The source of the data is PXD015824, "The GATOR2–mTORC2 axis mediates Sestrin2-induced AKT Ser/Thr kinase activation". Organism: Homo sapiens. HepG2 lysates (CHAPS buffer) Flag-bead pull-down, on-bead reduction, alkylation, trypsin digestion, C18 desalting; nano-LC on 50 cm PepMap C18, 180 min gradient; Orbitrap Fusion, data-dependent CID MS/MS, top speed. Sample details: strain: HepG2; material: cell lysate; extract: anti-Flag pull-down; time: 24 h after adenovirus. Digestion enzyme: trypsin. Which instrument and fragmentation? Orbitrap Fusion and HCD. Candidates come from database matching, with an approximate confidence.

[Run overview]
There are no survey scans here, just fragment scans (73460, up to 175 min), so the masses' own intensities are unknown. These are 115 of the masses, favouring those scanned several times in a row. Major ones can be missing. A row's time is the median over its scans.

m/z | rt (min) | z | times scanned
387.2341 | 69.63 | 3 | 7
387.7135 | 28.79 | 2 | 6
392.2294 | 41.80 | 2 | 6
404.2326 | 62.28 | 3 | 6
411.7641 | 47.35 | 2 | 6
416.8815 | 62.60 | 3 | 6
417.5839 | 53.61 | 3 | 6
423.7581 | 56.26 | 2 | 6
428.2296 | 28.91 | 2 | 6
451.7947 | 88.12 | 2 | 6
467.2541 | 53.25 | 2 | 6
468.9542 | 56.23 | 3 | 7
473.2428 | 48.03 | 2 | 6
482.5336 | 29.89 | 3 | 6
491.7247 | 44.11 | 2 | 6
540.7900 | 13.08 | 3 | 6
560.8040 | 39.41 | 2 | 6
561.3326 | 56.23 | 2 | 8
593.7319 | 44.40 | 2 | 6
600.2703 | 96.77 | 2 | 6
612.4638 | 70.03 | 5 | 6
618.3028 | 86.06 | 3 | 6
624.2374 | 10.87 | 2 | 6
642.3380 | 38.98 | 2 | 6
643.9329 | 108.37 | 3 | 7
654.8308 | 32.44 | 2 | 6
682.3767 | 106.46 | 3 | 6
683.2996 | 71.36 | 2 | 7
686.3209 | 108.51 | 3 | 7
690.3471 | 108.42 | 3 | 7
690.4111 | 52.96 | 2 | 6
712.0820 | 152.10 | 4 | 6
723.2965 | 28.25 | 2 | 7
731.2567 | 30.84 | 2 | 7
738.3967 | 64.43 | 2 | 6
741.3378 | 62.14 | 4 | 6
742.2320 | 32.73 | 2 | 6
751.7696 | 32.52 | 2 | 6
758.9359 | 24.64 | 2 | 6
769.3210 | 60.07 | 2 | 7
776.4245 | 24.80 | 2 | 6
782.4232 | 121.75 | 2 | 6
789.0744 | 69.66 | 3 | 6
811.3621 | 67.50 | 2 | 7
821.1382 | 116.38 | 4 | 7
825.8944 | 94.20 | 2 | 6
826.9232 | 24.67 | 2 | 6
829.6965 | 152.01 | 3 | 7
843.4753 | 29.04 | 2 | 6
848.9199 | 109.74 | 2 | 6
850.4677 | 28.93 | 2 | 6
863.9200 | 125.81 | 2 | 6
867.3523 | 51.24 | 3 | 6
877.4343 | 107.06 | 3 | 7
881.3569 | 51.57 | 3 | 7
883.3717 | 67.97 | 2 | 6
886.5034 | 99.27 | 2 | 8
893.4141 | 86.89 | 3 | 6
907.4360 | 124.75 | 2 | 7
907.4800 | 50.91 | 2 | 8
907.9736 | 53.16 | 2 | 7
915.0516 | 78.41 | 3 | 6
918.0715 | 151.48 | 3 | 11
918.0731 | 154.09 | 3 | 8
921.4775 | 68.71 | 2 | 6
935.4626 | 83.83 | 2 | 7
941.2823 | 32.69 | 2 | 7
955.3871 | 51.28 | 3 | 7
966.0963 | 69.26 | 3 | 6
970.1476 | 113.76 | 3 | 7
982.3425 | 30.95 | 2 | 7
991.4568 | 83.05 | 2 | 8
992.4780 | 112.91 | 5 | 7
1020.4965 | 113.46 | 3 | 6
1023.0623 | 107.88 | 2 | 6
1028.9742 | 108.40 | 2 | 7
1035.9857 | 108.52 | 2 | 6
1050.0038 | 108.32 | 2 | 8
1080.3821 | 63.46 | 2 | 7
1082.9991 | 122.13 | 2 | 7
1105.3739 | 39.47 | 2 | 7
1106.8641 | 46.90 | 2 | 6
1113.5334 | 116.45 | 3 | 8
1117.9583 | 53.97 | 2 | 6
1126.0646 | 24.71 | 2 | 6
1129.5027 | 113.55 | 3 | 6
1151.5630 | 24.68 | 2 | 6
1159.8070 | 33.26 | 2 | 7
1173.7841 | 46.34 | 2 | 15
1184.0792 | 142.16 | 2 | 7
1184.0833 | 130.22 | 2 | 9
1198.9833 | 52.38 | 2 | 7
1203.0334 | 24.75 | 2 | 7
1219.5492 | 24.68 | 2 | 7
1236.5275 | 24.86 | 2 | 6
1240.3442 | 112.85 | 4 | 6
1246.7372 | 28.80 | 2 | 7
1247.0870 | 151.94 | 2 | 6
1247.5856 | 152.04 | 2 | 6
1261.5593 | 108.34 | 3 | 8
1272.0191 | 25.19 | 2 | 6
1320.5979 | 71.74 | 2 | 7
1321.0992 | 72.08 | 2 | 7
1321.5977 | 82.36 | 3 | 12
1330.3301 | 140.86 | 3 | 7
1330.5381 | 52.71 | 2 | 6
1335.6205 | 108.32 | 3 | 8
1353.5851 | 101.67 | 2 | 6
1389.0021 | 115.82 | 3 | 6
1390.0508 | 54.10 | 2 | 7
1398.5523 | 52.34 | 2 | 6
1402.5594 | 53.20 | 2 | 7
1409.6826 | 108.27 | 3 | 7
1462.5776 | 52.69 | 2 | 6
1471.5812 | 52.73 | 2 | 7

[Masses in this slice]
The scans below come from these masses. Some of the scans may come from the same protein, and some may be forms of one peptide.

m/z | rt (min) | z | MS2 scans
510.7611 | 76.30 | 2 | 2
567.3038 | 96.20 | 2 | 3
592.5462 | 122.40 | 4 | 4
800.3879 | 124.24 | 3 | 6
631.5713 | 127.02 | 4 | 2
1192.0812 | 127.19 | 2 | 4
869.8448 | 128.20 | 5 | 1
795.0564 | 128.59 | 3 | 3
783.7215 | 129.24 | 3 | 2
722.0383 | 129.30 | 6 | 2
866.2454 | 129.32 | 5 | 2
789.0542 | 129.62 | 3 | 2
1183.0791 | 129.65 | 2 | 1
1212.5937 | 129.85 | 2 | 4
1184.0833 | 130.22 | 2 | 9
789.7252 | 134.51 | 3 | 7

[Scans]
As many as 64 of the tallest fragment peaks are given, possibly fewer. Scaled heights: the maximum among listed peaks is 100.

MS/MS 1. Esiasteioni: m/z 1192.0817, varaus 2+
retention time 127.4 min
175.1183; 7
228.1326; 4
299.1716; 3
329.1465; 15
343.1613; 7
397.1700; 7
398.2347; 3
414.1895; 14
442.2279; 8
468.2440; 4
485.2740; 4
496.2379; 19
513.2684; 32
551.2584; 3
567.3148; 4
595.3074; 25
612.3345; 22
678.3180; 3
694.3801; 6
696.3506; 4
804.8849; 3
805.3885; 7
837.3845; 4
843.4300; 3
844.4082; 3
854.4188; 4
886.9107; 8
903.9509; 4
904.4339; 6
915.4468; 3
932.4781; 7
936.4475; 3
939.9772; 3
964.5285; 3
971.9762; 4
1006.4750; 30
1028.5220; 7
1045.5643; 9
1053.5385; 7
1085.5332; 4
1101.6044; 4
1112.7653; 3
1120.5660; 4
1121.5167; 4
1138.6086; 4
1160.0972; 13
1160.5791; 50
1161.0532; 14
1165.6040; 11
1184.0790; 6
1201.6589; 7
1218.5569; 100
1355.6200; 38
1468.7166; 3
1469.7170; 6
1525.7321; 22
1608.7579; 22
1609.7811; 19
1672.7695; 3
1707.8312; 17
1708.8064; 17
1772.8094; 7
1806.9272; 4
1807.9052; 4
Best match: VDNLAVVM(ox)GLHPDYFTSFWR
Chance of being right: 99%
From: Sestrin-2 (SESN2, P58004)
Matched peaks: {"175.1183": "y1", "228.1326": "internal-NL", "299.1716": "internal-NLA", "329.1465": "b3", "343.1613": "internal-DNL", "442.2279": "b4", "485.2740": "a5", "496.2379": "b5-NH3", "513.2684": "b5", "595.3074": "y4", "612.3345": "b6", "678.3180": "y10++", "694.3801": "b7-NH3", "696.3506": "y5", "843.4300": "y6", "844.4082": "b15++", "915.4468": "b9", "1006.4750": "y7", "1101.6044": "b11-CH4SO", "1121.5167": "y8", "1165.6040": "b11", "1218.5569": "y9", "1355.6200": "y10", "1468.7166": "y11", "1525.7321": "y12", "1608.7579": "y13-CH4SO", "1672.7695": "y13", "1707.8312": "y14-CH4SO"}

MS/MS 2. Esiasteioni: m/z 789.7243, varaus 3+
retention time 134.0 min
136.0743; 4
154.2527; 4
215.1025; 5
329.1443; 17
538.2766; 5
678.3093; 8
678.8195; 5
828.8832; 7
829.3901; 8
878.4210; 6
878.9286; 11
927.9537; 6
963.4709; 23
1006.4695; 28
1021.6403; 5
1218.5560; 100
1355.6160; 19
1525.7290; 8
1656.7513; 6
Relative to scan 1, the neutral mass is about 16.00 Da lighter. Shared peaks include that scan's b3, y7, y9, y10, y10++ and y12. Moved by the same mass: scan 1's y13 to 1656.7513.
Best match: VDNLAVVMGLHPDYFTSFWR
Chance of being right: 99%
From: Sestrin-2 (SESN2, P58004)
Matched peaks: {"136.0743": "immonium Y", "215.1025": "b2", "329.1443": "b3", "678.3093": "y10++", "828.8832": "y13++", "829.3901": "y13++ M+1", "878.4210": "y14++", "878.9286": "y14++ M+1", "927.9537": "y15++", "963.4709": "y16++", "1006.4695": "y7", "1218.5560": "y9", "1355.6160": "y10", "1525.7290": "y12", "1656.7513": "y13"}

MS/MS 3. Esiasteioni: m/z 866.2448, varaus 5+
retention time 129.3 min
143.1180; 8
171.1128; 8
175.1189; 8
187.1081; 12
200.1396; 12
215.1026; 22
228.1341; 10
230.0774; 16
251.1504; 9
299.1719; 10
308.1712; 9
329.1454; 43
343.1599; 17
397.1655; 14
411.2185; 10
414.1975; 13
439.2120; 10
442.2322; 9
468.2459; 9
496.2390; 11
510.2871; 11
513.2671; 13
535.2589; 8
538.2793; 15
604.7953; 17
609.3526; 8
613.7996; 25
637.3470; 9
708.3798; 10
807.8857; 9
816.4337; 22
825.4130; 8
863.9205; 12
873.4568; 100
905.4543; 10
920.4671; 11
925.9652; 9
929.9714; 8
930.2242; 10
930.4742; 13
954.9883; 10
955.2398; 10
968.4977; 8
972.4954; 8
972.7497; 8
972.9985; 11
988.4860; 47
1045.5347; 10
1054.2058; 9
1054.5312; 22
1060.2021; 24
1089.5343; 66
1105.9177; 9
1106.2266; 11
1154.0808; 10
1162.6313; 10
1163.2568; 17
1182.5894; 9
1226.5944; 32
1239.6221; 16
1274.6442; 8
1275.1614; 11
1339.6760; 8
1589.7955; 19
Compared with scan 1, the neutral mass is about 1944.04 Da heavier. Recurring here: scan 1's b3, b4, b5 and y1.
Best match: VDNLAVVMGLHPDYFTSFWRLHYLLLHTDGPLASSWR
Chance of being right: 90%
From: Sestrin-2 (SESN2, P58004)
Matched peaks: {"143.1180": "internal-AV-CO", "171.1128": "internal-AV", "175.1189": "y1", "187.1081": "a2", "200.1396": "internal-NL-CO", "215.1026": "b2", "228.1341": "internal-NL", "230.0774": "internal-DN", "251.1504": "internal-LH", "299.1719": "internal-NLA", "308.1712": "internal-GLH", "329.1454": "b3", "343.1599": "internal-DNL", "414.1975": "internal-DNLA", "439.2120": "internal-MGLH", "442.2322": "b4", "496.2390": "b5-NH3", "513.2671": "b5", "535.2589": "y4", "604.7953": "y11-H2O++", "613.7996": "y11++", "816.4337": "y7", "825.4130": "b8-NH3", "873.4568": "y8", "988.4860": "y9", "1060.2021": "y26+++", "1089.5343": "y10", "1226.5944": "y11", "1339.6760": "y12", "1589.7955": "y26++"}

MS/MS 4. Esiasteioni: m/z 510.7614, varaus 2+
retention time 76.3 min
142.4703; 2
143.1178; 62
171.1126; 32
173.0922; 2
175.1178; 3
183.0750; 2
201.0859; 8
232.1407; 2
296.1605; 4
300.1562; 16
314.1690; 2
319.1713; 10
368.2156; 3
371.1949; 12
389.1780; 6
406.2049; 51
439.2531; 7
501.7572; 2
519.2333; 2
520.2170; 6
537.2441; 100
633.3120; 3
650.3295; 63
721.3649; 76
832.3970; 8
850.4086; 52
Best match: GLEALMSSGR
Chance of being right: 99%
From: Sestrin-2 (SESN2, P58004)
Matched peaks: {"143.1178": "a2", "171.1126": "b2", "173.0922": "internal-EA-CO", "175.1178": "y1", "183.0750": "internal-EA-H2O", "201.0859": "internal-EA", "232.1407": "y2", "296.1605": "internal-LEA-H2O", "300.1562": "b3", "314.1690": "internal-LEA", "319.1713": "y3", "371.1949": "b4", "389.1780": "y4-NH3", "406.2049": "y4", "501.7572": "precursor-H2O++", "519.2333": "y5-H2O", "520.2170": "y5-NH3", "537.2441": "y5", "650.3295": "y6", "721.3649": "y7", "832.3970": "y8-H2O", "850.4086": "y8"}

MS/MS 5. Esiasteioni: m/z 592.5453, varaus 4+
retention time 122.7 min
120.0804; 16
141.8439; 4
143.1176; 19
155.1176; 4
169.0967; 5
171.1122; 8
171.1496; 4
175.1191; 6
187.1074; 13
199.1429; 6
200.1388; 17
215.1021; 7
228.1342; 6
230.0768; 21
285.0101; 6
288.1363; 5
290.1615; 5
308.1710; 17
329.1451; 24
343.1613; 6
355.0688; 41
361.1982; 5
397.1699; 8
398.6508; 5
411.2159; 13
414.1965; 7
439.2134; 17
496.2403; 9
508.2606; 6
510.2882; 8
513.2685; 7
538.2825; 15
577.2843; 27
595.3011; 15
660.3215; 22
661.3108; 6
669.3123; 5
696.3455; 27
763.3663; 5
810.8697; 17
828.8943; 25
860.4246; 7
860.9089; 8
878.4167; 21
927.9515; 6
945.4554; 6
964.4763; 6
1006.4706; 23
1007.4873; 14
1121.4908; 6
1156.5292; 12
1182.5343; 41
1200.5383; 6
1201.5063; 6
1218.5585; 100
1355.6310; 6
Same neutral mass as scan 2, at another charge, but 11 min earlier. Shared peaks include scan 2's b2, b3, y7, y9, y10, y13++, y14++ and y15++.
Best match: VDNLAVVMGLHPDYFTSFWR
Chance of being right: 99%
From: Sestrin-2 (SESN2, P58004)
Matched peaks: {"120.0804": "immonium F", "143.1176": "internal-AV-CO", "171.1122": "internal-AV", "171.1496": "internal-VV-CO", "175.1191": "y1", "187.1074": "a2", "199.1429": "internal-VV", "200.1388": "internal-NL-CO", "215.1021": "b2", "228.1342": "internal-NL", "230.0768": "internal-DN", "288.1363": "internal-VMG", "308.1710": "internal-GLH", "329.1451": "b3", "343.1613": "internal-DNL", "361.1982": "y2", "414.1965": "internal-DNLA", "439.2134": "internal-MGLH", "496.2403": "b5-NH3", "508.2606": "y3", "513.2685": "b5", "577.2843": "y4-H2O", "595.3011": "y4", "669.3123": "y10-H2O++", "696.3455": "y5", "763.3663": "y12++", "828.8943": "y13++", "878.4167": "y14++", "927.9515": "y15++", "1006.4706": "y7", "1121.4908": "y8", "1200.5383": "y9-H2O", "1218.5585": "y9", "1355.6310": "y10"}

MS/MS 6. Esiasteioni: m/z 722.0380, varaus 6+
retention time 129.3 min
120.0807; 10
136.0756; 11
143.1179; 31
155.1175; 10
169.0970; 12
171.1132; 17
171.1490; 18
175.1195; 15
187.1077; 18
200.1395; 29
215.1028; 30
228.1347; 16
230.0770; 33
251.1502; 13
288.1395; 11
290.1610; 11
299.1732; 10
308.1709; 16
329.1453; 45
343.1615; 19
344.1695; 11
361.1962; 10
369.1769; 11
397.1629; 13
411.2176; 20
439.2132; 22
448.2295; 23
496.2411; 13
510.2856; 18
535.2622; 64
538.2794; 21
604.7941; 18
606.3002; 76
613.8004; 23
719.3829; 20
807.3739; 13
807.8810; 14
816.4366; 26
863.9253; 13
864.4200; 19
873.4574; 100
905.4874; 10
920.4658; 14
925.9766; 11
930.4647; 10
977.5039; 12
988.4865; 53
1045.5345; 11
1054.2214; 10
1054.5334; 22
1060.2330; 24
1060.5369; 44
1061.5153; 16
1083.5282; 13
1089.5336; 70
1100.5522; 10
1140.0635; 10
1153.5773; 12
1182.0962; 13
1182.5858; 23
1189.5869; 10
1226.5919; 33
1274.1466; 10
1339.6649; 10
Same neutral mass as scan 3, in a different charge state and at about the same time. The peaks in common include that scan's y4, y7, y8, y9, y10, y11, y11++ and y12.
Best match: VDNLAVVMGLHPDYFTSFWRLHYLLLHTDGPLASSWR
Chance of being right: 90%
From: Sestrin-2 (SESN2, P58004)
Matched peaks: {"120.0807": "immonium F", "136.0756": "immonium Y", "143.1179": "internal-AV-CO", "171.1132": "internal-AV", "175.1195": "y1", "187.1077": "a2", "200.1395": "internal-NL-CO", "215.1028": "b2", "228.1347": "internal-NL", "230.0770": "internal-DN", "251.1502": "internal-LH", "288.1395": "internal-VMG", "299.1732": "internal-NLA", "308.1709": "internal-GLH", "329.1453": "b3", "343.1615": "internal-DNL", "344.1695": "y2-NH3", "361.1962": "y2", "439.2132": "internal-MGLH", "448.2295": "y3", "496.2411": "b5-NH3", "535.2622": "y4", "604.7941": "y11-H2O++", "606.3002": "y5", "613.8004": "y11++", "719.3829": "y6", "816.4366": "y7", "873.4574": "y8", "988.4865": "y9", "1089.5336": "y10", "1226.5919": "y11", "1339.6649": "y12"}

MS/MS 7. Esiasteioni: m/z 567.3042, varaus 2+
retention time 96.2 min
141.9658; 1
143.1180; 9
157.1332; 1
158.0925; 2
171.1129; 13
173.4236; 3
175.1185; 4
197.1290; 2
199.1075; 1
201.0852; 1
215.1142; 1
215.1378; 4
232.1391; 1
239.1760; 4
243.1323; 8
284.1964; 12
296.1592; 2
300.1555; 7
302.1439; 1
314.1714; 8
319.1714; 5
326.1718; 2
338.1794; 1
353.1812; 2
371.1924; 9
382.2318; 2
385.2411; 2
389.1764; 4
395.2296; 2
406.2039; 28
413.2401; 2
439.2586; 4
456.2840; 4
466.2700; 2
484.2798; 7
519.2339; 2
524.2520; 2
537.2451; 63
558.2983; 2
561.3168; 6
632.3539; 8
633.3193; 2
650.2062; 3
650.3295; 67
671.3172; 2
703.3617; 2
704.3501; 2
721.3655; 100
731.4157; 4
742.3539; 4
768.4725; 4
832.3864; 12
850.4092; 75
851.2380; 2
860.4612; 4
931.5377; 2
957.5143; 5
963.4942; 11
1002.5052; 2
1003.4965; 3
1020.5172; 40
Against scan 4, this peptide measures about 113.09 Da heavier. The peaks in common include that scan's y1, y2, y3, y4, y5, y6, y7 and y8. Moved by the same mass: that scan's b2 to 284.1964 (b3 here), b3 to 413.2401 (b4 here), b4 to 484.2798 (b5 here).
Best match: LGLEALMSSGR
Chance of being right: 99%
From: Sestrin-2 (SESN2, P58004)
Matched peaks: {"143.1180": "a2", "158.0925": "y1-NH3", "171.1129": "b2", "175.1185": "y1", "201.0852": "internal-EA", "215.1142": "y2-NH3", "215.1378": "internal-LE-CO", "232.1391": "y2", "243.1323": "internal-LE", "284.1964": "b3", "296.1592": "internal-LEA-H2O", "300.1555": "internal-GLE", "302.1439": "y3-NH3", "314.1714": "internal-LEA", "319.1714": "y3", "371.1924": "internal-GLEA", "389.1764": "y4-NH3", "395.2296": "b4-H2O", "406.2039": "y4", "413.2401": "b4", "456.2840": "a5", "466.2700": "b5-H2O", "484.2798": "b5", "519.2339": "y5-H2O", "537.2451": "y5", "558.2983": "precursor-H2O++", "650.3295": "y6", "703.3617": "y7-H2O", "721.3655": "y7", "850.4092": "y8", "963.4942": "y9", "1002.5052": "y10-H2O", "1003.4965": "y10-NH3", "1020.5172": "y10"}

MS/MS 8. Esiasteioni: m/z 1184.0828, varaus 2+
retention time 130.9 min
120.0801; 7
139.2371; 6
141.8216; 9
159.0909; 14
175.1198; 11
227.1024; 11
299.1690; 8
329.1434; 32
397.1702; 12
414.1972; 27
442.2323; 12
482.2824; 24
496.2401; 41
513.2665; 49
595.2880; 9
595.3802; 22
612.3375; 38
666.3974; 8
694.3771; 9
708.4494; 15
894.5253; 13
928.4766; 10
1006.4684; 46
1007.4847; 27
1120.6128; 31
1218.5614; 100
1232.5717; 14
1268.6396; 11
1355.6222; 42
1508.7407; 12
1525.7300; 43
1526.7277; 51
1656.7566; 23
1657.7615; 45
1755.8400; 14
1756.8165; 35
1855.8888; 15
The same neutral mass as scan 2, in a different charge state, but 3 min earlier. Recurring here: scan 2's b3, y7, y9, y10, y12 and y13.
Best match: VDNLAVVMGLHPDYFTSFWR
Chance of being right: 99%
From: Sestrin-2 (SESN2, P58004)
Matched peaks: {"120.0801": "immonium F", "159.0909": "immonium W", "175.1198": "y1", "329.1434": "b3", "414.1972": "internal-DNLA", "442.2323": "b4", "496.2401": "b5-NH3", "513.2665": "b5", "612.3375": "b6", "694.3771": "b7-NH3", "1006.4684": "y7", "1218.5614": "y9", "1355.6222": "y10", "1525.7300": "y12", "1526.7277": "y12 M+1", "1656.7566": "y13", "1657.7615": "y13 M+1", "1755.8400": "y14"}

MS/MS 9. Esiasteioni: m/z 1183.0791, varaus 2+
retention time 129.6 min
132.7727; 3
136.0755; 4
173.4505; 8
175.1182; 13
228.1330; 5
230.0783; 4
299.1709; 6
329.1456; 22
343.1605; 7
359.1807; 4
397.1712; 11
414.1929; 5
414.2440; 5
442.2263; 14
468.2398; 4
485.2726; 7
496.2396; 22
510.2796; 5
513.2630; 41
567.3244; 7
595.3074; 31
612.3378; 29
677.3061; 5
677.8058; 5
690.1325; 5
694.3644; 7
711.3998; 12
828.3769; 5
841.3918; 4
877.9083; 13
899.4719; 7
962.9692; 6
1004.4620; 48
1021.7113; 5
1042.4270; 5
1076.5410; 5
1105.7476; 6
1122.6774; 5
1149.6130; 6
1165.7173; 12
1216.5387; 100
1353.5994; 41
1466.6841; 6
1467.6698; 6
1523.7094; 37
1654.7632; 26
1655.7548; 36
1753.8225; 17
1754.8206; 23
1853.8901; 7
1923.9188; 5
Best match: VDNLAVVMGLHPD(-h2o)YFTSFW(ox)R
Chance of being right: 35%
Lower-ranked matches: VDNLAVVMGLHP(ox)D(-h2o)YFTSFWR, probability 5%
Same sequence; the site is what is uncertain.
From: Sestrin-2 (SESN2, P58004), if the peptide is right
Matched peaks, assuming the first: {"136.0755": "immonium Y", "175.1182": "y1", "228.1330": "internal-NL", "230.0783": "internal-DN", "299.1709": "internal-NLA", "329.1456": "b3", "343.1605": "internal-DNL", "359.1807": "y2-H2O", "442.2263": "b4", "485.2726": "a5", "496.2396": "b5-NH3", "513.2630": "b5", "595.3074": "b6-NH3", "612.3378": "b6", "677.3061": "y10++", "677.8058": "y10++ M+1", "694.3644": "b7-NH3", "711.3998": "b7", "841.3918": "y6-H2O", "899.4719": "b9", "1004.4620": "y7-H2O", "1149.6130": "b11", "1216.5387": "y9", "1353.5994": "y10", "1466.6841": "y11", "1523.7094": "y12", "1654.7632": "y13", "1655.7548": "y13 M+1", "1753.8225": "y14", "1754.8206": "y14 M+1", "1923.9188": "y16"}

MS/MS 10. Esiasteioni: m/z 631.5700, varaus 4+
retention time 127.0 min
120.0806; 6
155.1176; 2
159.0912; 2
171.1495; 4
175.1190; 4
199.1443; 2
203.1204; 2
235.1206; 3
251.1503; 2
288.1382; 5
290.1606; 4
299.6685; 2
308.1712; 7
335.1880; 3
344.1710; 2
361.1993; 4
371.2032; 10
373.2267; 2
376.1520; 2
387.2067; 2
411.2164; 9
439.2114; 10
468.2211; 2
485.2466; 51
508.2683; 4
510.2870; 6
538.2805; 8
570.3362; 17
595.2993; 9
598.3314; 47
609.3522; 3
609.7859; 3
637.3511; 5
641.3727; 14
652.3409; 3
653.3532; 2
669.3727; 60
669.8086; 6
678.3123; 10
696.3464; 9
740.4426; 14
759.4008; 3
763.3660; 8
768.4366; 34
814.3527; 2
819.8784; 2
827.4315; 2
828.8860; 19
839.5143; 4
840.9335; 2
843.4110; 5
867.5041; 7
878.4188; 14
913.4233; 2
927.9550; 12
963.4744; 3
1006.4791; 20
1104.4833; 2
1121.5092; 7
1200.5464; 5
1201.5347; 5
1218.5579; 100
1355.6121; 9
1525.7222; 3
Compared with scan 5, the neutral mass is about 156.10 Da heavier. Recurring here: scan 5's y7, y8, y9, y10, y12++, y13++, y14++ and y15++. Moved by the same mass: scan 5's b2 to 371.2032 (b3 here), b3 to 485.2466 (b4 here), b5 to 669.3727 (b6 here).
Best match: RVDNLAVVMGLHPDYFTSFWR
Chance of being right: 99%
From: Sestrin-2 (SESN2, P58004)
Matched peaks: {"120.0806": "b2-NH3++", "159.0912": "immonium W", "171.1495": "internal-VV-CO", "175.1190": "y1", "199.1443": "internal-VV", "235.1206": "internal-HP", "251.1503": "internal-LH", "288.1382": "internal-VMG", "299.6685": "b5++", "308.1712": "internal-GLH", "335.1880": "b6++", "344.1710": "y2-NH3", "361.1993": "y2", "371.2032": "b3", "376.1520": "internal-PDY", "387.2067": "internal-VVMG", "439.2114": "internal-MGLH", "468.2211": "b4-NH3", "485.2466": "b4", "508.2683": "y3", "570.3362": "a5", "595.2993": "y4", "598.3314": "b5", "609.7859": "y9++", "641.3727": "a6", "652.3409": "b6-NH3", "653.3532": "b12++", "669.3727": "b6", "678.3123": "y10++", "696.3464": "y5", "740.4426": "a7", "759.4008": "b14++", "763.3660": "y12++", "768.4366": "b7", "819.8784": "y13-H2O++", "828.8860": "y13++", "839.5143": "a8", "840.9335": "b15++", "843.4110": "y6", "867.5041": "b8", "878.4188": "y14++", "927.9550": "y15++", "963.4744": "y16++", "1006.4791": "y7", "1104.4833": "y8-NH3", "1121.5092": "y8", "1200.5464": "y9-H2O", "1201.5347": "y9-NH3", "1218.5579": "y9", "1355.6121": "y10", "1525.7222": "y12"}

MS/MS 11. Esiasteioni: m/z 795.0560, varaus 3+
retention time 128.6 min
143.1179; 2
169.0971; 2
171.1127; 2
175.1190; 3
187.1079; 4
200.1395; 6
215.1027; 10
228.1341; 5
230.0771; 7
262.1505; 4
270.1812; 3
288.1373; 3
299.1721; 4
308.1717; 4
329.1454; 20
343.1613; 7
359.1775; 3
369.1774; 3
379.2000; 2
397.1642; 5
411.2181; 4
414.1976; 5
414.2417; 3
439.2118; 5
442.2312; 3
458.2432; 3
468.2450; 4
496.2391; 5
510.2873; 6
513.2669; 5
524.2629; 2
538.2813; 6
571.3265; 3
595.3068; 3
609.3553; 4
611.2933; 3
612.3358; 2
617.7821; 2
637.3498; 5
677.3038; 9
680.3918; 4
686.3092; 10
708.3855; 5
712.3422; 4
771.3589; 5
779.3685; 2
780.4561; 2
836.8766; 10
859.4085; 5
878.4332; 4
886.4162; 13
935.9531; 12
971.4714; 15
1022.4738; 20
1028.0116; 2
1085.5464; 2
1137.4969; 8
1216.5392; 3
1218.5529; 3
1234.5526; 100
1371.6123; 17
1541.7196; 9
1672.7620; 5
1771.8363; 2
Same neutral mass as scan 1, at another charge. A modification may sit on another residue here, which would move the fragments between the two sites. The peaks in common include that scan's b3, b4, b5, b6, y1 and y13.
Best match: VDNLAVVMGLHPDYFTSFW(ox)R
Chance of being right: 99%
From: Sestrin-2 (SESN2, P58004)
Matched peaks: {"143.1179": "internal-AV-CO", "171.1127": "internal-AV", "175.1190": "y1", "187.1079": "a2", "200.1395": "internal-NL-CO", "215.1027": "b2", "228.1341": "internal-NL", "230.0771": "internal-DN", "270.1812": "internal-AVV", "288.1373": "internal-VMG", "299.1721": "internal-NLA", "308.1717": "internal-GLH", "329.1454": "b3", "343.1613": "internal-DNL", "414.1976": "internal-DNLA", "439.2118": "internal-MGLH", "442.2312": "b4", "496.2391": "b5-NH3", "513.2669": "b5", "524.2629": "y3", "595.3068": "b6-NH3", "611.2933": "y4", "612.3358": "b6", "617.7821": "y9++", "677.3038": "y10-H2O++", "686.3092": "y10++", "712.3422": "y5", "771.3589": "y12++", "836.8766": "y13++", "859.4085": "y6", "886.4162": "y14++", "935.9531": "y15++", "971.4714": "y16++", "1022.4738": "y7", "1028.0116": "y17++", "1137.4969": "y8", "1216.5392": "y9-H2O", "1234.5526": "y9", "1371.6123": "y10", "1541.7196": "y12", "1672.7620": "y13", "1771.8363": "y14"}

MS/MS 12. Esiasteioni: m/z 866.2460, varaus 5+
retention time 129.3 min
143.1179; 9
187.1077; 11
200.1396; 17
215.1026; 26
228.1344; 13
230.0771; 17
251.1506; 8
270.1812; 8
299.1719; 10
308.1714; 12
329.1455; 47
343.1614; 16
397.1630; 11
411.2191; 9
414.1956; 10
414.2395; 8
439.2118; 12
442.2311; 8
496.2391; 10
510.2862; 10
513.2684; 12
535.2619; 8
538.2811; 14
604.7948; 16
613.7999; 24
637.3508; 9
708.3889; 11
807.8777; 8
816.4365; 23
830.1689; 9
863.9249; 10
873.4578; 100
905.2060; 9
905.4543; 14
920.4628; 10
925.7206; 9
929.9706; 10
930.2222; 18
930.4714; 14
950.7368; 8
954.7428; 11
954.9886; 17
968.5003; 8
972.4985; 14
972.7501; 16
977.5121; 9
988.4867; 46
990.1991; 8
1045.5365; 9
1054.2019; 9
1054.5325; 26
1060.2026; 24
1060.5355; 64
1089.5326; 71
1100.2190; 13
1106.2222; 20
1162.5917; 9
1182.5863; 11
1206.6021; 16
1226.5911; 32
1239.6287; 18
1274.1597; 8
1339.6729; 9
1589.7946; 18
The same precursor as scan 3 and at about the same time. Recurring here: that scan's y8, y9, y10, y11, y11++, y12, y26++ and y26+++.
Best match: VDNLAVVMGLHPDYFTSFWRLHYLLLHTDGPLASSWR
Chance of being right: 90%
From: Sestrin-2 (SESN2, P58004)
Matched peaks: {"187.1077": "a2", "200.1396": "internal-NL-CO", "215.1026": "b2", "228.1344": "internal-NL", "230.0771": "internal-DN", "251.1506": "internal-LH", "270.1812": "internal-AVV", "299.1719": "internal-NLA", "308.1714": "internal-GLH", "329.1455": "b3", "343.1614": "internal-DNL", "414.1956": "internal-DNLA", "439.2118": "internal-MGLH", "442.2311": "b4", "496.2391": "b5-NH3", "513.2684": "b5", "535.2619": "y4", "604.7948": "y11-H2O++", "613.7999": "y11++", "816.4365": "y7", "873.4578": "y8", "988.4867": "y9", "1060.2026": "y26+++", "1060.5355": "y26+++ M+1", "1089.5326": "y10", "1162.5917": "y29+++", "1226.5911": "y11", "1339.6729": "y12", "1589.7946": "y26++"}

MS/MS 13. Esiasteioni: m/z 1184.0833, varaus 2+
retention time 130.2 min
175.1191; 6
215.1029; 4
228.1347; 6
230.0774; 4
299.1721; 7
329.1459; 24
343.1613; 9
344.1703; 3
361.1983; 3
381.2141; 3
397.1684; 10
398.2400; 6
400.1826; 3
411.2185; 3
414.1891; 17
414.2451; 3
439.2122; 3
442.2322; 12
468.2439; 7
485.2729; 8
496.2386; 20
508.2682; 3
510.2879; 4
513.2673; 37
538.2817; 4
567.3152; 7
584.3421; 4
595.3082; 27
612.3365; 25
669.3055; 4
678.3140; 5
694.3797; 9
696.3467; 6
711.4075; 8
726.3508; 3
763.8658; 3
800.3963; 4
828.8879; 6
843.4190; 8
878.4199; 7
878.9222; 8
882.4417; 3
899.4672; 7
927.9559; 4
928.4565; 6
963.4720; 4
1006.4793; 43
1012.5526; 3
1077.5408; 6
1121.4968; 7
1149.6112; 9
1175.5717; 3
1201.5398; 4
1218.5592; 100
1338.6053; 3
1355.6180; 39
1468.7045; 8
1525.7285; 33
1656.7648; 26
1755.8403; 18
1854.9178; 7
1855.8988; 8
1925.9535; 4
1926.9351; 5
The same neutral mass as scan 5, in a different charge state, but 8 min later. The peaks in common include that scan's y3, y5, y7, y9, y10, y13++, y14++ and y15++.
Best match: VDNLAVVMGLHPDYFTSFWR
Chance of being right: 99%
From: Sestrin-2 (SESN2, P58004)
Matched peaks: {"175.1191": "y1", "215.1029": "b2", "228.1347": "internal-NL", "230.0774": "internal-DN", "299.1721": "internal-NLA", "329.1459": "b3", "343.1613": "internal-DNL", "344.1703": "y2-NH3", "361.1983": "y2", "398.2400": "internal-NLAV", "439.2122": "internal-MGLH", "442.2322": "b4", "485.2729": "a5", "496.2386": "b5-NH3", "508.2682": "y3", "513.2673": "b5", "584.3421": "a6", "612.3365": "b6", "669.3055": "y10-H2O++", "678.3140": "y10++", "694.3797": "b7-NH3", "696.3467": "y5", "711.4075": "b7", "828.8879": "y13++", "843.4190": "y6", "878.4199": "y14++", "878.9222": "y14++ M+1", "882.4417": "b9-NH3", "899.4672": "b9", "927.9559": "y15++", "928.4565": "y15++ M+1", "963.4720": "y16++", "1006.4793": "y7", "1012.5526": "b10", "1149.6112": "b11", "1175.5717": "precursor-NH3++", "1201.5398": "y9-NH3", "1218.5592": "y9", "1338.6053": "y10-NH3", "1355.6180": "y10", "1468.7045": "y11", "1525.7285": "y12", "1656.7648": "y13", "1755.8403": "y14", "1854.9178": "y15", "1925.9535": "y16"}

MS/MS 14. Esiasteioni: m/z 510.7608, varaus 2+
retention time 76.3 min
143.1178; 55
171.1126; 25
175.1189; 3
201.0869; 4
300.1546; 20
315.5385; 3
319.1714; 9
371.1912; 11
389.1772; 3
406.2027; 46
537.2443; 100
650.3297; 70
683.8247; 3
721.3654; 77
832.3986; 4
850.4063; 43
Same precursor as scan 4 and at about the same time. Shared peaks include that scan's b4, y1, y3, y4, y5, y6, y7 and y8.
Best match: GLEALMSSGR
Chance of being right: 99%
From: Sestrin-2 (SESN2, P58004)
Matched peaks: {"143.1178": "a2", "171.1126": "b2", "175.1189": "y1", "201.0869": "internal-EA", "300.1546": "b3", "319.1714": "y3", "371.1912": "b4", "389.1772": "y4-NH3", "406.2027": "y4", "537.2443": "y5", "650.3297": "y6", "721.3654": "y7", "832.3986": "y8-H2O", "850.4063": "y8"}

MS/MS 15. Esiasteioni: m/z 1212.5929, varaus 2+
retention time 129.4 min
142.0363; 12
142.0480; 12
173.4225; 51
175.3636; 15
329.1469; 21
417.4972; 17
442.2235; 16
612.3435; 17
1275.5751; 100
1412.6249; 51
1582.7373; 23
Best match: VDNLAVVMGLHPD(cam)YFTSFWR
Chance of being right: 35%
From: Sestrin-2 (SESN2, P58004), if the peptide is right
Matched peaks: {"329.1469": "b3", "442.2235": "b4", "612.3435": "b6", "1275.5751": "y9", "1412.6249": "y10", "1582.7373": "y12"}

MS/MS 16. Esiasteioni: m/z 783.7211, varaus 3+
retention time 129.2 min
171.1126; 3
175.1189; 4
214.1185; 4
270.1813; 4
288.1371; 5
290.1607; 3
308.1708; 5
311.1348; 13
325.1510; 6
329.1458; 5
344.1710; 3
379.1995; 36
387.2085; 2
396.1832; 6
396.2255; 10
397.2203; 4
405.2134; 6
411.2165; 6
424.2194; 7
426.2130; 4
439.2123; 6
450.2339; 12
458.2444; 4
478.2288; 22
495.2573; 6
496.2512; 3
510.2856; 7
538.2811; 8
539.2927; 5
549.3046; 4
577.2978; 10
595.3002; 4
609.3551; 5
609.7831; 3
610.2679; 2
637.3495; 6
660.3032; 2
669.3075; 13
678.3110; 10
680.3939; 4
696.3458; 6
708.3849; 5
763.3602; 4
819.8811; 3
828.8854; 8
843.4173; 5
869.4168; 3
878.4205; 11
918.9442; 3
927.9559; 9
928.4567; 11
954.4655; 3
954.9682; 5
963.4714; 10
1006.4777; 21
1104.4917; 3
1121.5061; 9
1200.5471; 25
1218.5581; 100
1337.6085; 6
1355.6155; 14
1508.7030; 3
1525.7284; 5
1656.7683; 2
Relative to scan 8, this peptide measures about 18.01 Da lighter. Recurring here: scan 8's y1, y7, y9, y10, y12 and y13. Moved by the same mass: scan 8's b3 to 311.1348, b4 to 424.2194, b5 to 495.2573.
Best match: VD(-h2o)NLAVVMGLHPDYFTSFWR
Chance of being right: 85%
From: Sestrin-2 (SESN2, P58004)
Matched peaks: {"171.1126": "internal-AV", "175.1189": "y1", "270.1813": "internal-AVV", "288.1371": "internal-VMG", "308.1708": "internal-GLH", "311.1348": "b3", "325.1510": "internal-D(-h2o)NL", "344.1710": "y2-NH3", "387.2085": "internal-VVMG", "396.2255": "a4", "424.2194": "b4", "439.2123": "internal-MGLH", "478.2288": "b5-NH3", "495.2573": "b5", "577.2978": "b6-NH3", "595.3002": "y4", "609.7831": "y9++", "669.3075": "y10-H2O++", "678.3110": "y10++", "696.3458": "y5", "763.3602": "y12++", "819.8811": "y13-H2O++", "828.8854": "y13++", "843.4173": "y6", "869.4168": "b16-NH3++", "878.4205": "y14++", "918.9442": "y15-H2O++", "927.9559": "y15++", "928.4567": "y15++ M+1", "954.4655": "y16-H2O++", "954.9682": "y16-NH3++", "963.4714": "y16++", "1006.4777": "y7", "1121.5061": "y8", "1200.5471": "y9-H2O", "1218.5581": "y9", "1337.6085": "y10-H2O", "1355.6155": "y10", "1508.7030": "y12-NH3", "1525.7284": "y12", "1656.7683": "y13"}

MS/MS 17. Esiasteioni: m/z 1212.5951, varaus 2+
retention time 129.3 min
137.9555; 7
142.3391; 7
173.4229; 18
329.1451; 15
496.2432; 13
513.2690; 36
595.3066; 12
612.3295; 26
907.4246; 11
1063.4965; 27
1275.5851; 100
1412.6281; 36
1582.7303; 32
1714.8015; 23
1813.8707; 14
Best match: unidentified

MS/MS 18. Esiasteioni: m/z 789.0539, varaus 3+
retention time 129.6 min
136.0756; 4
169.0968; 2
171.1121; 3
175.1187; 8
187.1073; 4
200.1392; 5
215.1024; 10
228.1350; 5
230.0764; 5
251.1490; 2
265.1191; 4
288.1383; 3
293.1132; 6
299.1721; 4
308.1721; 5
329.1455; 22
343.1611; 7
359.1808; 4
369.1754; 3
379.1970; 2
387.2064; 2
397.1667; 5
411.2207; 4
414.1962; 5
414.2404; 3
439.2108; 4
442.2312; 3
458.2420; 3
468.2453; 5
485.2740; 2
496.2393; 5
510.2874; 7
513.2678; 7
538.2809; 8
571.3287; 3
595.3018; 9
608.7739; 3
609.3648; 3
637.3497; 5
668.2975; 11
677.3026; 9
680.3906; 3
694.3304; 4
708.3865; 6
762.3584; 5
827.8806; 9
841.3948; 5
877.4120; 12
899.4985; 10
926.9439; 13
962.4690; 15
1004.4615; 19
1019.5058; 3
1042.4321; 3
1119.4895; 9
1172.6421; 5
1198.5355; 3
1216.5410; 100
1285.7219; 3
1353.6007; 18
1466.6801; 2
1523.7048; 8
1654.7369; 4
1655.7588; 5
Best match: VDNLAVVMGLHPD(-h2o)YFTSFW(ox)R
Chance of being right: 40%
From: Sestrin-2 (SESN2, P58004), if the peptide is right
Matched peaks: {"136.0756": "immonium Y", "171.1121": "internal-AV", "175.1187": "y1", "187.1073": "a2", "200.1392": "internal-NL-CO", "215.1024": "b2", "228.1350": "internal-NL", "230.0764": "internal-DN", "251.1490": "internal-LH", "288.1383": "internal-VMG", "299.1721": "internal-NLA", "308.1721": "internal-GLH", "329.1455": "b3", "343.1611": "internal-DNL", "359.1808": "y2-H2O", "387.2064": "internal-VVMG", "414.1962": "internal-DNLA", "439.2108": "internal-MGLH", "442.2312": "b4", "485.2740": "a5", "496.2393": "b5-NH3", "513.2678": "b5", "608.7739": "y9++", "668.2975": "y10-H2O++", "677.3026": "y10++", "694.3304": "y5-H2O", "762.3584": "y12++", "827.8806": "y13++", "841.3948": "y6-H2O", "877.4120": "y14++", "926.9439": "y15++", "962.4690": "y16++", "1004.4615": "y7-H2O", "1119.4895": "y8", "1198.5355": "y9-H2O", "1216.5410": "y9", "1353.6007": "y10", "1466.6801": "y11", "1523.7048": "y12", "1654.7369": "y13"}

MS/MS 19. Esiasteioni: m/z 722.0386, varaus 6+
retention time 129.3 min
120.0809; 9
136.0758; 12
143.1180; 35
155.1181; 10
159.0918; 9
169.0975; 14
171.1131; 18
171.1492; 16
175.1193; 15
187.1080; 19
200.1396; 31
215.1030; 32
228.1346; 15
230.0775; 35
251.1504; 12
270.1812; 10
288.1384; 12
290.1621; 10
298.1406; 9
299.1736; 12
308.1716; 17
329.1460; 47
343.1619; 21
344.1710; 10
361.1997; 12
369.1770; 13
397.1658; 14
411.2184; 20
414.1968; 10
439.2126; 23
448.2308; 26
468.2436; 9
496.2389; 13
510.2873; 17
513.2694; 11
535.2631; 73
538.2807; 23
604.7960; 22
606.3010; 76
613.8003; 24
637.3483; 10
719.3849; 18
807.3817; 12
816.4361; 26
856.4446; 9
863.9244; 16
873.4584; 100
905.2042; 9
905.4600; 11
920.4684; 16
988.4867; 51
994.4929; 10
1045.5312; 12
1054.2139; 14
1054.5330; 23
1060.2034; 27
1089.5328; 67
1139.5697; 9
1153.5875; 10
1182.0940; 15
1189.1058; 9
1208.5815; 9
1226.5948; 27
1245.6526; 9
Same neutral mass as scan 3, in a different charge state and at about the same time. Recurring here: that scan's y4, y7, y8, y9, y10, y11, y11++ and y26+++.
Best match: VDNLAVVMGLHPDYFTSFWRLHYLLLHTDGPLASSWR
Chance of being right: 90%
From: Sestrin-2 (SESN2, P58004)
Matched peaks: {"120.0809": "immonium F", "136.0758": "immonium Y", "143.1180": "internal-AV-CO", "159.0918": "immonium W", "171.1131": "internal-AV", "175.1193": "y1", "187.1080": "a2", "200.1396": "internal-NL-CO", "215.1030": "b2", "228.1346": "internal-NL", "230.0775": "internal-DN", "251.1504": "internal-LH", "270.1812": "internal-AVV", "288.1384": "internal-VMG", "299.1736": "internal-NLA", "308.1716": "internal-GLH", "329.1460": "b3", "343.1619": "internal-DNL", "344.1710": "y2-NH3", "361.1997": "y2", "414.1968": "internal-DNLA", "439.2126": "internal-MGLH", "448.2308": "y3", "496.2389": "b5-NH3", "513.2694": "b5", "535.2631": "y4", "604.7960": "y11-H2O++", "606.3010": "y5", "613.8003": "y11++", "719.3849": "y6", "816.4361": "y7", "873.4584": "y8", "988.4867": "y9", "1060.2034": "y26+++", "1089.5328": "y10", "1208.5815": "y11-H2O", "1226.5948": "y11"}

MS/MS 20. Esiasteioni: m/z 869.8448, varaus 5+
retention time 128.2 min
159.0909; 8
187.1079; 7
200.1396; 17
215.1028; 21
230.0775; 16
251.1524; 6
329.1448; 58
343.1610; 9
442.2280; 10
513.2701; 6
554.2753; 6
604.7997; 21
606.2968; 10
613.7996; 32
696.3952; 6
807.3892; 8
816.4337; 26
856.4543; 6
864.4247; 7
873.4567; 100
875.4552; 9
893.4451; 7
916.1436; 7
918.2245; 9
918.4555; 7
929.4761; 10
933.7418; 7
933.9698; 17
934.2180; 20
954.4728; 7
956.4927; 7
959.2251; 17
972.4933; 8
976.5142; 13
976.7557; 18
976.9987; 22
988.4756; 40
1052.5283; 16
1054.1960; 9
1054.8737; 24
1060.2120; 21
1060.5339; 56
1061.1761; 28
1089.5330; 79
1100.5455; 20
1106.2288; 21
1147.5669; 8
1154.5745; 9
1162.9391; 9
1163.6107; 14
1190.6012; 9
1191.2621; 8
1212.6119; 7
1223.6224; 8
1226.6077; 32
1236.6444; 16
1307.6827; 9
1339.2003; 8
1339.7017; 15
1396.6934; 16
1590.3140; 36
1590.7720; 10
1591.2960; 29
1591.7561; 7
Best match: VDNLAVVM(ox)GLHPDYFTSFWRLHYLLLHTDGPLASSWR with an M+2 precursor
Chance of being right: 65%
Lower-ranked matches: VDNLAVVMGLHPDYFTSFW(ox)RLHYLLLHTDGPLASSWR with an M+2 precursor, probability 15%
Same sequence; the site is what is uncertain.
From: Sestrin-2 (SESN2, P58004), if the peptide is right
Matched peaks, assuming the first: {"159.0909": "immonium W", "187.1079": "a2", "215.1028": "b2", "230.0775": "internal-DN", "251.1524": "internal-LH", "329.1448": "b3", "343.1610": "internal-DNL", "442.2280": "b4", "513.2701": "b5", "604.7997": "y11-H2O++", "606.2968": "y5", "613.7996": "y11++", "816.4337": "y7", "856.4543": "y15-NH3++", "873.4567": "y8", "988.4756": "y9", "1060.2120": "y26+++", "1089.5330": "y10", "1226.6077": "y11", "1339.7017": "y12"}

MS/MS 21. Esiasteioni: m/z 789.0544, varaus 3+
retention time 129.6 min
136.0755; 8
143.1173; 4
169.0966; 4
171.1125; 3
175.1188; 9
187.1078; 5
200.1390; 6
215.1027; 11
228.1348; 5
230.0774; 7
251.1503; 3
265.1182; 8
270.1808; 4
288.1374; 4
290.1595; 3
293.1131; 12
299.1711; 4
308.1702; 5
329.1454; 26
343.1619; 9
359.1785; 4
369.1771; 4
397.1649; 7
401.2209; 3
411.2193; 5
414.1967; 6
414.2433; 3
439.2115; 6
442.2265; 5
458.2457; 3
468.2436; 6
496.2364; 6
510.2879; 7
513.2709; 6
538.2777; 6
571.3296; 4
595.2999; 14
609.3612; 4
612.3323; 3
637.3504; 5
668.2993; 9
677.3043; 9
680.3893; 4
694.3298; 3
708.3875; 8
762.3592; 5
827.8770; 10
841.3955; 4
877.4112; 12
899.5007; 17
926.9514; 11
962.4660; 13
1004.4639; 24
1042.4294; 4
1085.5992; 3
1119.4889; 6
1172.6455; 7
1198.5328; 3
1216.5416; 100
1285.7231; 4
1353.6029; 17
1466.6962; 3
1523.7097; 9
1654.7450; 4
Best match: VDNLAVVMGLHPD(-h2o)YFTSFW(ox)R
Chance of being right: 40%
From: Sestrin-2 (SESN2, P58004), if the peptide is right
Matched peaks: {"136.0755": "immonium Y", "143.1173": "internal-AV-CO", "171.1125": "internal-AV", "175.1188": "y1", "187.1078": "a2", "200.1390": "internal-NL-CO", "215.1027": "b2", "228.1348": "internal-NL", "230.0774": "internal-DN", "251.1503": "internal-LH", "270.1808": "internal-AVV", "288.1374": "internal-VMG", "299.1711": "internal-NLA", "308.1702": "internal-GLH", "329.1454": "b3", "343.1619": "internal-DNL", "401.2209": "internal-AVVM", "414.1967": "internal-DNLA", "439.2115": "internal-MGLH", "442.2265": "b4", "496.2364": "b5-NH3", "513.2709": "b5", "612.3323": "b6", "668.2993": "y10-H2O++", "677.3043": "y10++", "694.3298": "y5-H2O", "762.3592": "y12++", "827.8770": "y13++", "841.3955": "y6-H2O", "877.4112": "y14++", "926.9514": "y15++", "962.4660": "y16++", "1004.4639": "y7-H2O", "1119.4889": "y8", "1198.5328": "y9-H2O", "1216.5416": "y9", "1353.6029": "y10", "1466.6962": "y11", "1523.7097": "y12", "1654.7450": "y13"}

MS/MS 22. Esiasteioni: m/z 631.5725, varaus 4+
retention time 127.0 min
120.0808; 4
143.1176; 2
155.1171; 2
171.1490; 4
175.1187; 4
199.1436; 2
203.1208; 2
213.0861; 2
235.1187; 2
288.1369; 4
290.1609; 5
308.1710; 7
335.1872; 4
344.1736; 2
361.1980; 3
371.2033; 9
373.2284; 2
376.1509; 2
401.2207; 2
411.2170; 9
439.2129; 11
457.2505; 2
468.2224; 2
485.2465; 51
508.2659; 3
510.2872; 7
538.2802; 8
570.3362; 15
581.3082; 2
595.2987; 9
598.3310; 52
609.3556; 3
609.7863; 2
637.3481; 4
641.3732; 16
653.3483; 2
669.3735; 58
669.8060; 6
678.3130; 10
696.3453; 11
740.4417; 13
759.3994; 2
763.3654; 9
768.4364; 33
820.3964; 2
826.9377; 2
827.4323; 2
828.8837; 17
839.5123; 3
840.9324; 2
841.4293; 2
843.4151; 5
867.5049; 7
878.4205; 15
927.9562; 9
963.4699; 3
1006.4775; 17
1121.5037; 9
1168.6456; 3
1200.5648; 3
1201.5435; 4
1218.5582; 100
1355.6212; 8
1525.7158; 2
The same precursor as scan 10 and at about the same time. The peaks in common include scan 10's y10, y10++, y12, y12++, y13++, y14++, y15++ and y16++.
Best match: RVDNLAVVMGLHPDYFTSFWR
Chance of being right: 99%
From: Sestrin-2 (SESN2, P58004)
Matched peaks: {"120.0808": "b2-NH3++", "171.1490": "internal-VV-CO", "175.1187": "y1", "199.1436": "internal-VV", "213.0861": "internal-PD", "235.1187": "internal-HP", "288.1369": "internal-VMG", "308.1710": "internal-GLH", "335.1872": "b6++", "344.1736": "y2-NH3", "361.1980": "y2", "371.2033": "b3", "376.1509": "internal-PDY", "401.2207": "internal-AVVM", "439.2129": "internal-MGLH", "457.2505": "a4", "468.2224": "b4-NH3", "485.2465": "b4", "508.2659": "y3", "570.3362": "a5", "581.3082": "b5-NH3", "595.2987": "y4", "598.3310": "b5", "609.7863": "y9++", "641.3732": "a6", "669.3735": "b6", "669.8060": "y10-NH3++", "678.3130": "y10++", "696.3453": "y5", "740.4417": "a7", "759.3994": "b14++", "763.3654": "y12++", "768.4364": "b7", "828.8837": "y13++", "839.5123": "a8", "840.9324": "b15++", "841.4293": "b15++ M+1", "843.4151": "y6", "867.5049": "b8", "878.4205": "y14++", "927.9562": "y15++", "963.4699": "y16++", "1006.4775": "y7", "1121.5037": "y8", "1168.6456": "b11", "1218.5582": "y9", "1355.6212": "y10", "1525.7158": "y12"}

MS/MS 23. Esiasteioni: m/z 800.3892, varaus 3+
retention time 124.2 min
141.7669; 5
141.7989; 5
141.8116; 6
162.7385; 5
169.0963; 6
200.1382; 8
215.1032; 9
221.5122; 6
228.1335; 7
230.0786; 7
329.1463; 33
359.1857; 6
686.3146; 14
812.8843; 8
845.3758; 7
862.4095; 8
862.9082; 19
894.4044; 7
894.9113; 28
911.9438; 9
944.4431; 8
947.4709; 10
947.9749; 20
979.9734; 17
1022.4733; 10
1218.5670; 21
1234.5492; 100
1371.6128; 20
Best match: VDNLAVVM(ox)GLHPDYFTSFW(ox)R
Chance of being right: 35%
From: Sestrin-2 (SESN2, P58004), if the peptide is right
Matched peaks: {"200.1382": "internal-NL-CO", "215.1032": "b2", "228.1335": "internal-NL", "230.0786": "internal-DN", "329.1463": "b3", "359.1857": "y2-H2O", "686.3146": "y10++", "862.4095": "y14-CH4SO++", "894.4044": "y14++", "1022.4733": "y7", "1234.5492": "y9", "1371.6128": "y10"}

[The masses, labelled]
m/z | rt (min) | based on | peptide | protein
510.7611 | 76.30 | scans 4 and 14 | GLEALMSSGR | SESN2
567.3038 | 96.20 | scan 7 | LGLEALMSSGR | SESN2
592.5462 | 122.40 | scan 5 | VDNLAVVMGLHPDYFTSFWR | SESN2
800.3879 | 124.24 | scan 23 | VDNLAVVM(ox)GLHPDYFTSFW(ox)R (only a guess) | SESN2, if the peptide is right
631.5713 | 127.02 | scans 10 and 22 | RVDNLAVVMGLHPDYFTSFWR | SESN2
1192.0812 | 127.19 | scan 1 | VDNLAVVM(ox)GLHPDYFTSFWR | SESN2
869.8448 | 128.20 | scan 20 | VDNLAVVM(ox)GLHPDYFTSFWRLHYLLLHTDGPLASSWR with an M+2 precursor (uncertain) | SESN2, if the peptide is right
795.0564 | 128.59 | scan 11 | VDNLAVVMGLHPDYFTSFW(ox)R | SESN2
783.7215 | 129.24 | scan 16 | VD(-h2o)NLAVVMGLHPDYFTSFWR | SESN2
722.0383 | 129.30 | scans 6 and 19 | VDNLAVVMGLHPDYFTSFWRLHYLLLHTDGPLASSWR | SESN2
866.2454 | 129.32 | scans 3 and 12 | VDNLAVVMGLHPDYFTSFWRLHYLLLHTDGPLASSWR | SESN2
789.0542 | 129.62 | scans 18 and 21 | VDNLAVVMGLHPD(-h2o)YFTSFW(ox)R (only a guess) | SESN2, if the peptide is right
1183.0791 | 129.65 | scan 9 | VDNLAVVMGLHPD(-h2o)YFTSFW(ox)R (only a guess) | SESN2, if the peptide is right
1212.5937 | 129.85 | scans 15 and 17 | VDNLAVVMGLHPD(cam)YFTSFWR (only a guess) | SESN2, if the peptide is right
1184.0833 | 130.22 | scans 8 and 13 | VDNLAVVMGLHPDYFTSFWR | SESN2
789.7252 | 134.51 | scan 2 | VDNLAVVMGLHPDYFTSFWR | SESN2

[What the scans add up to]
- Scans 1, 2, 3, 4, 5, 6, 7, 8, 10, 11, 12, 13, 14, 16, 19 and 22: 5 peptides of Sestrin-2 (SESN2, P58004). These scans cover residues 65-112 of its 480 residues. Scans 9, 15, 18, 20, 21 and 23 may belong here too.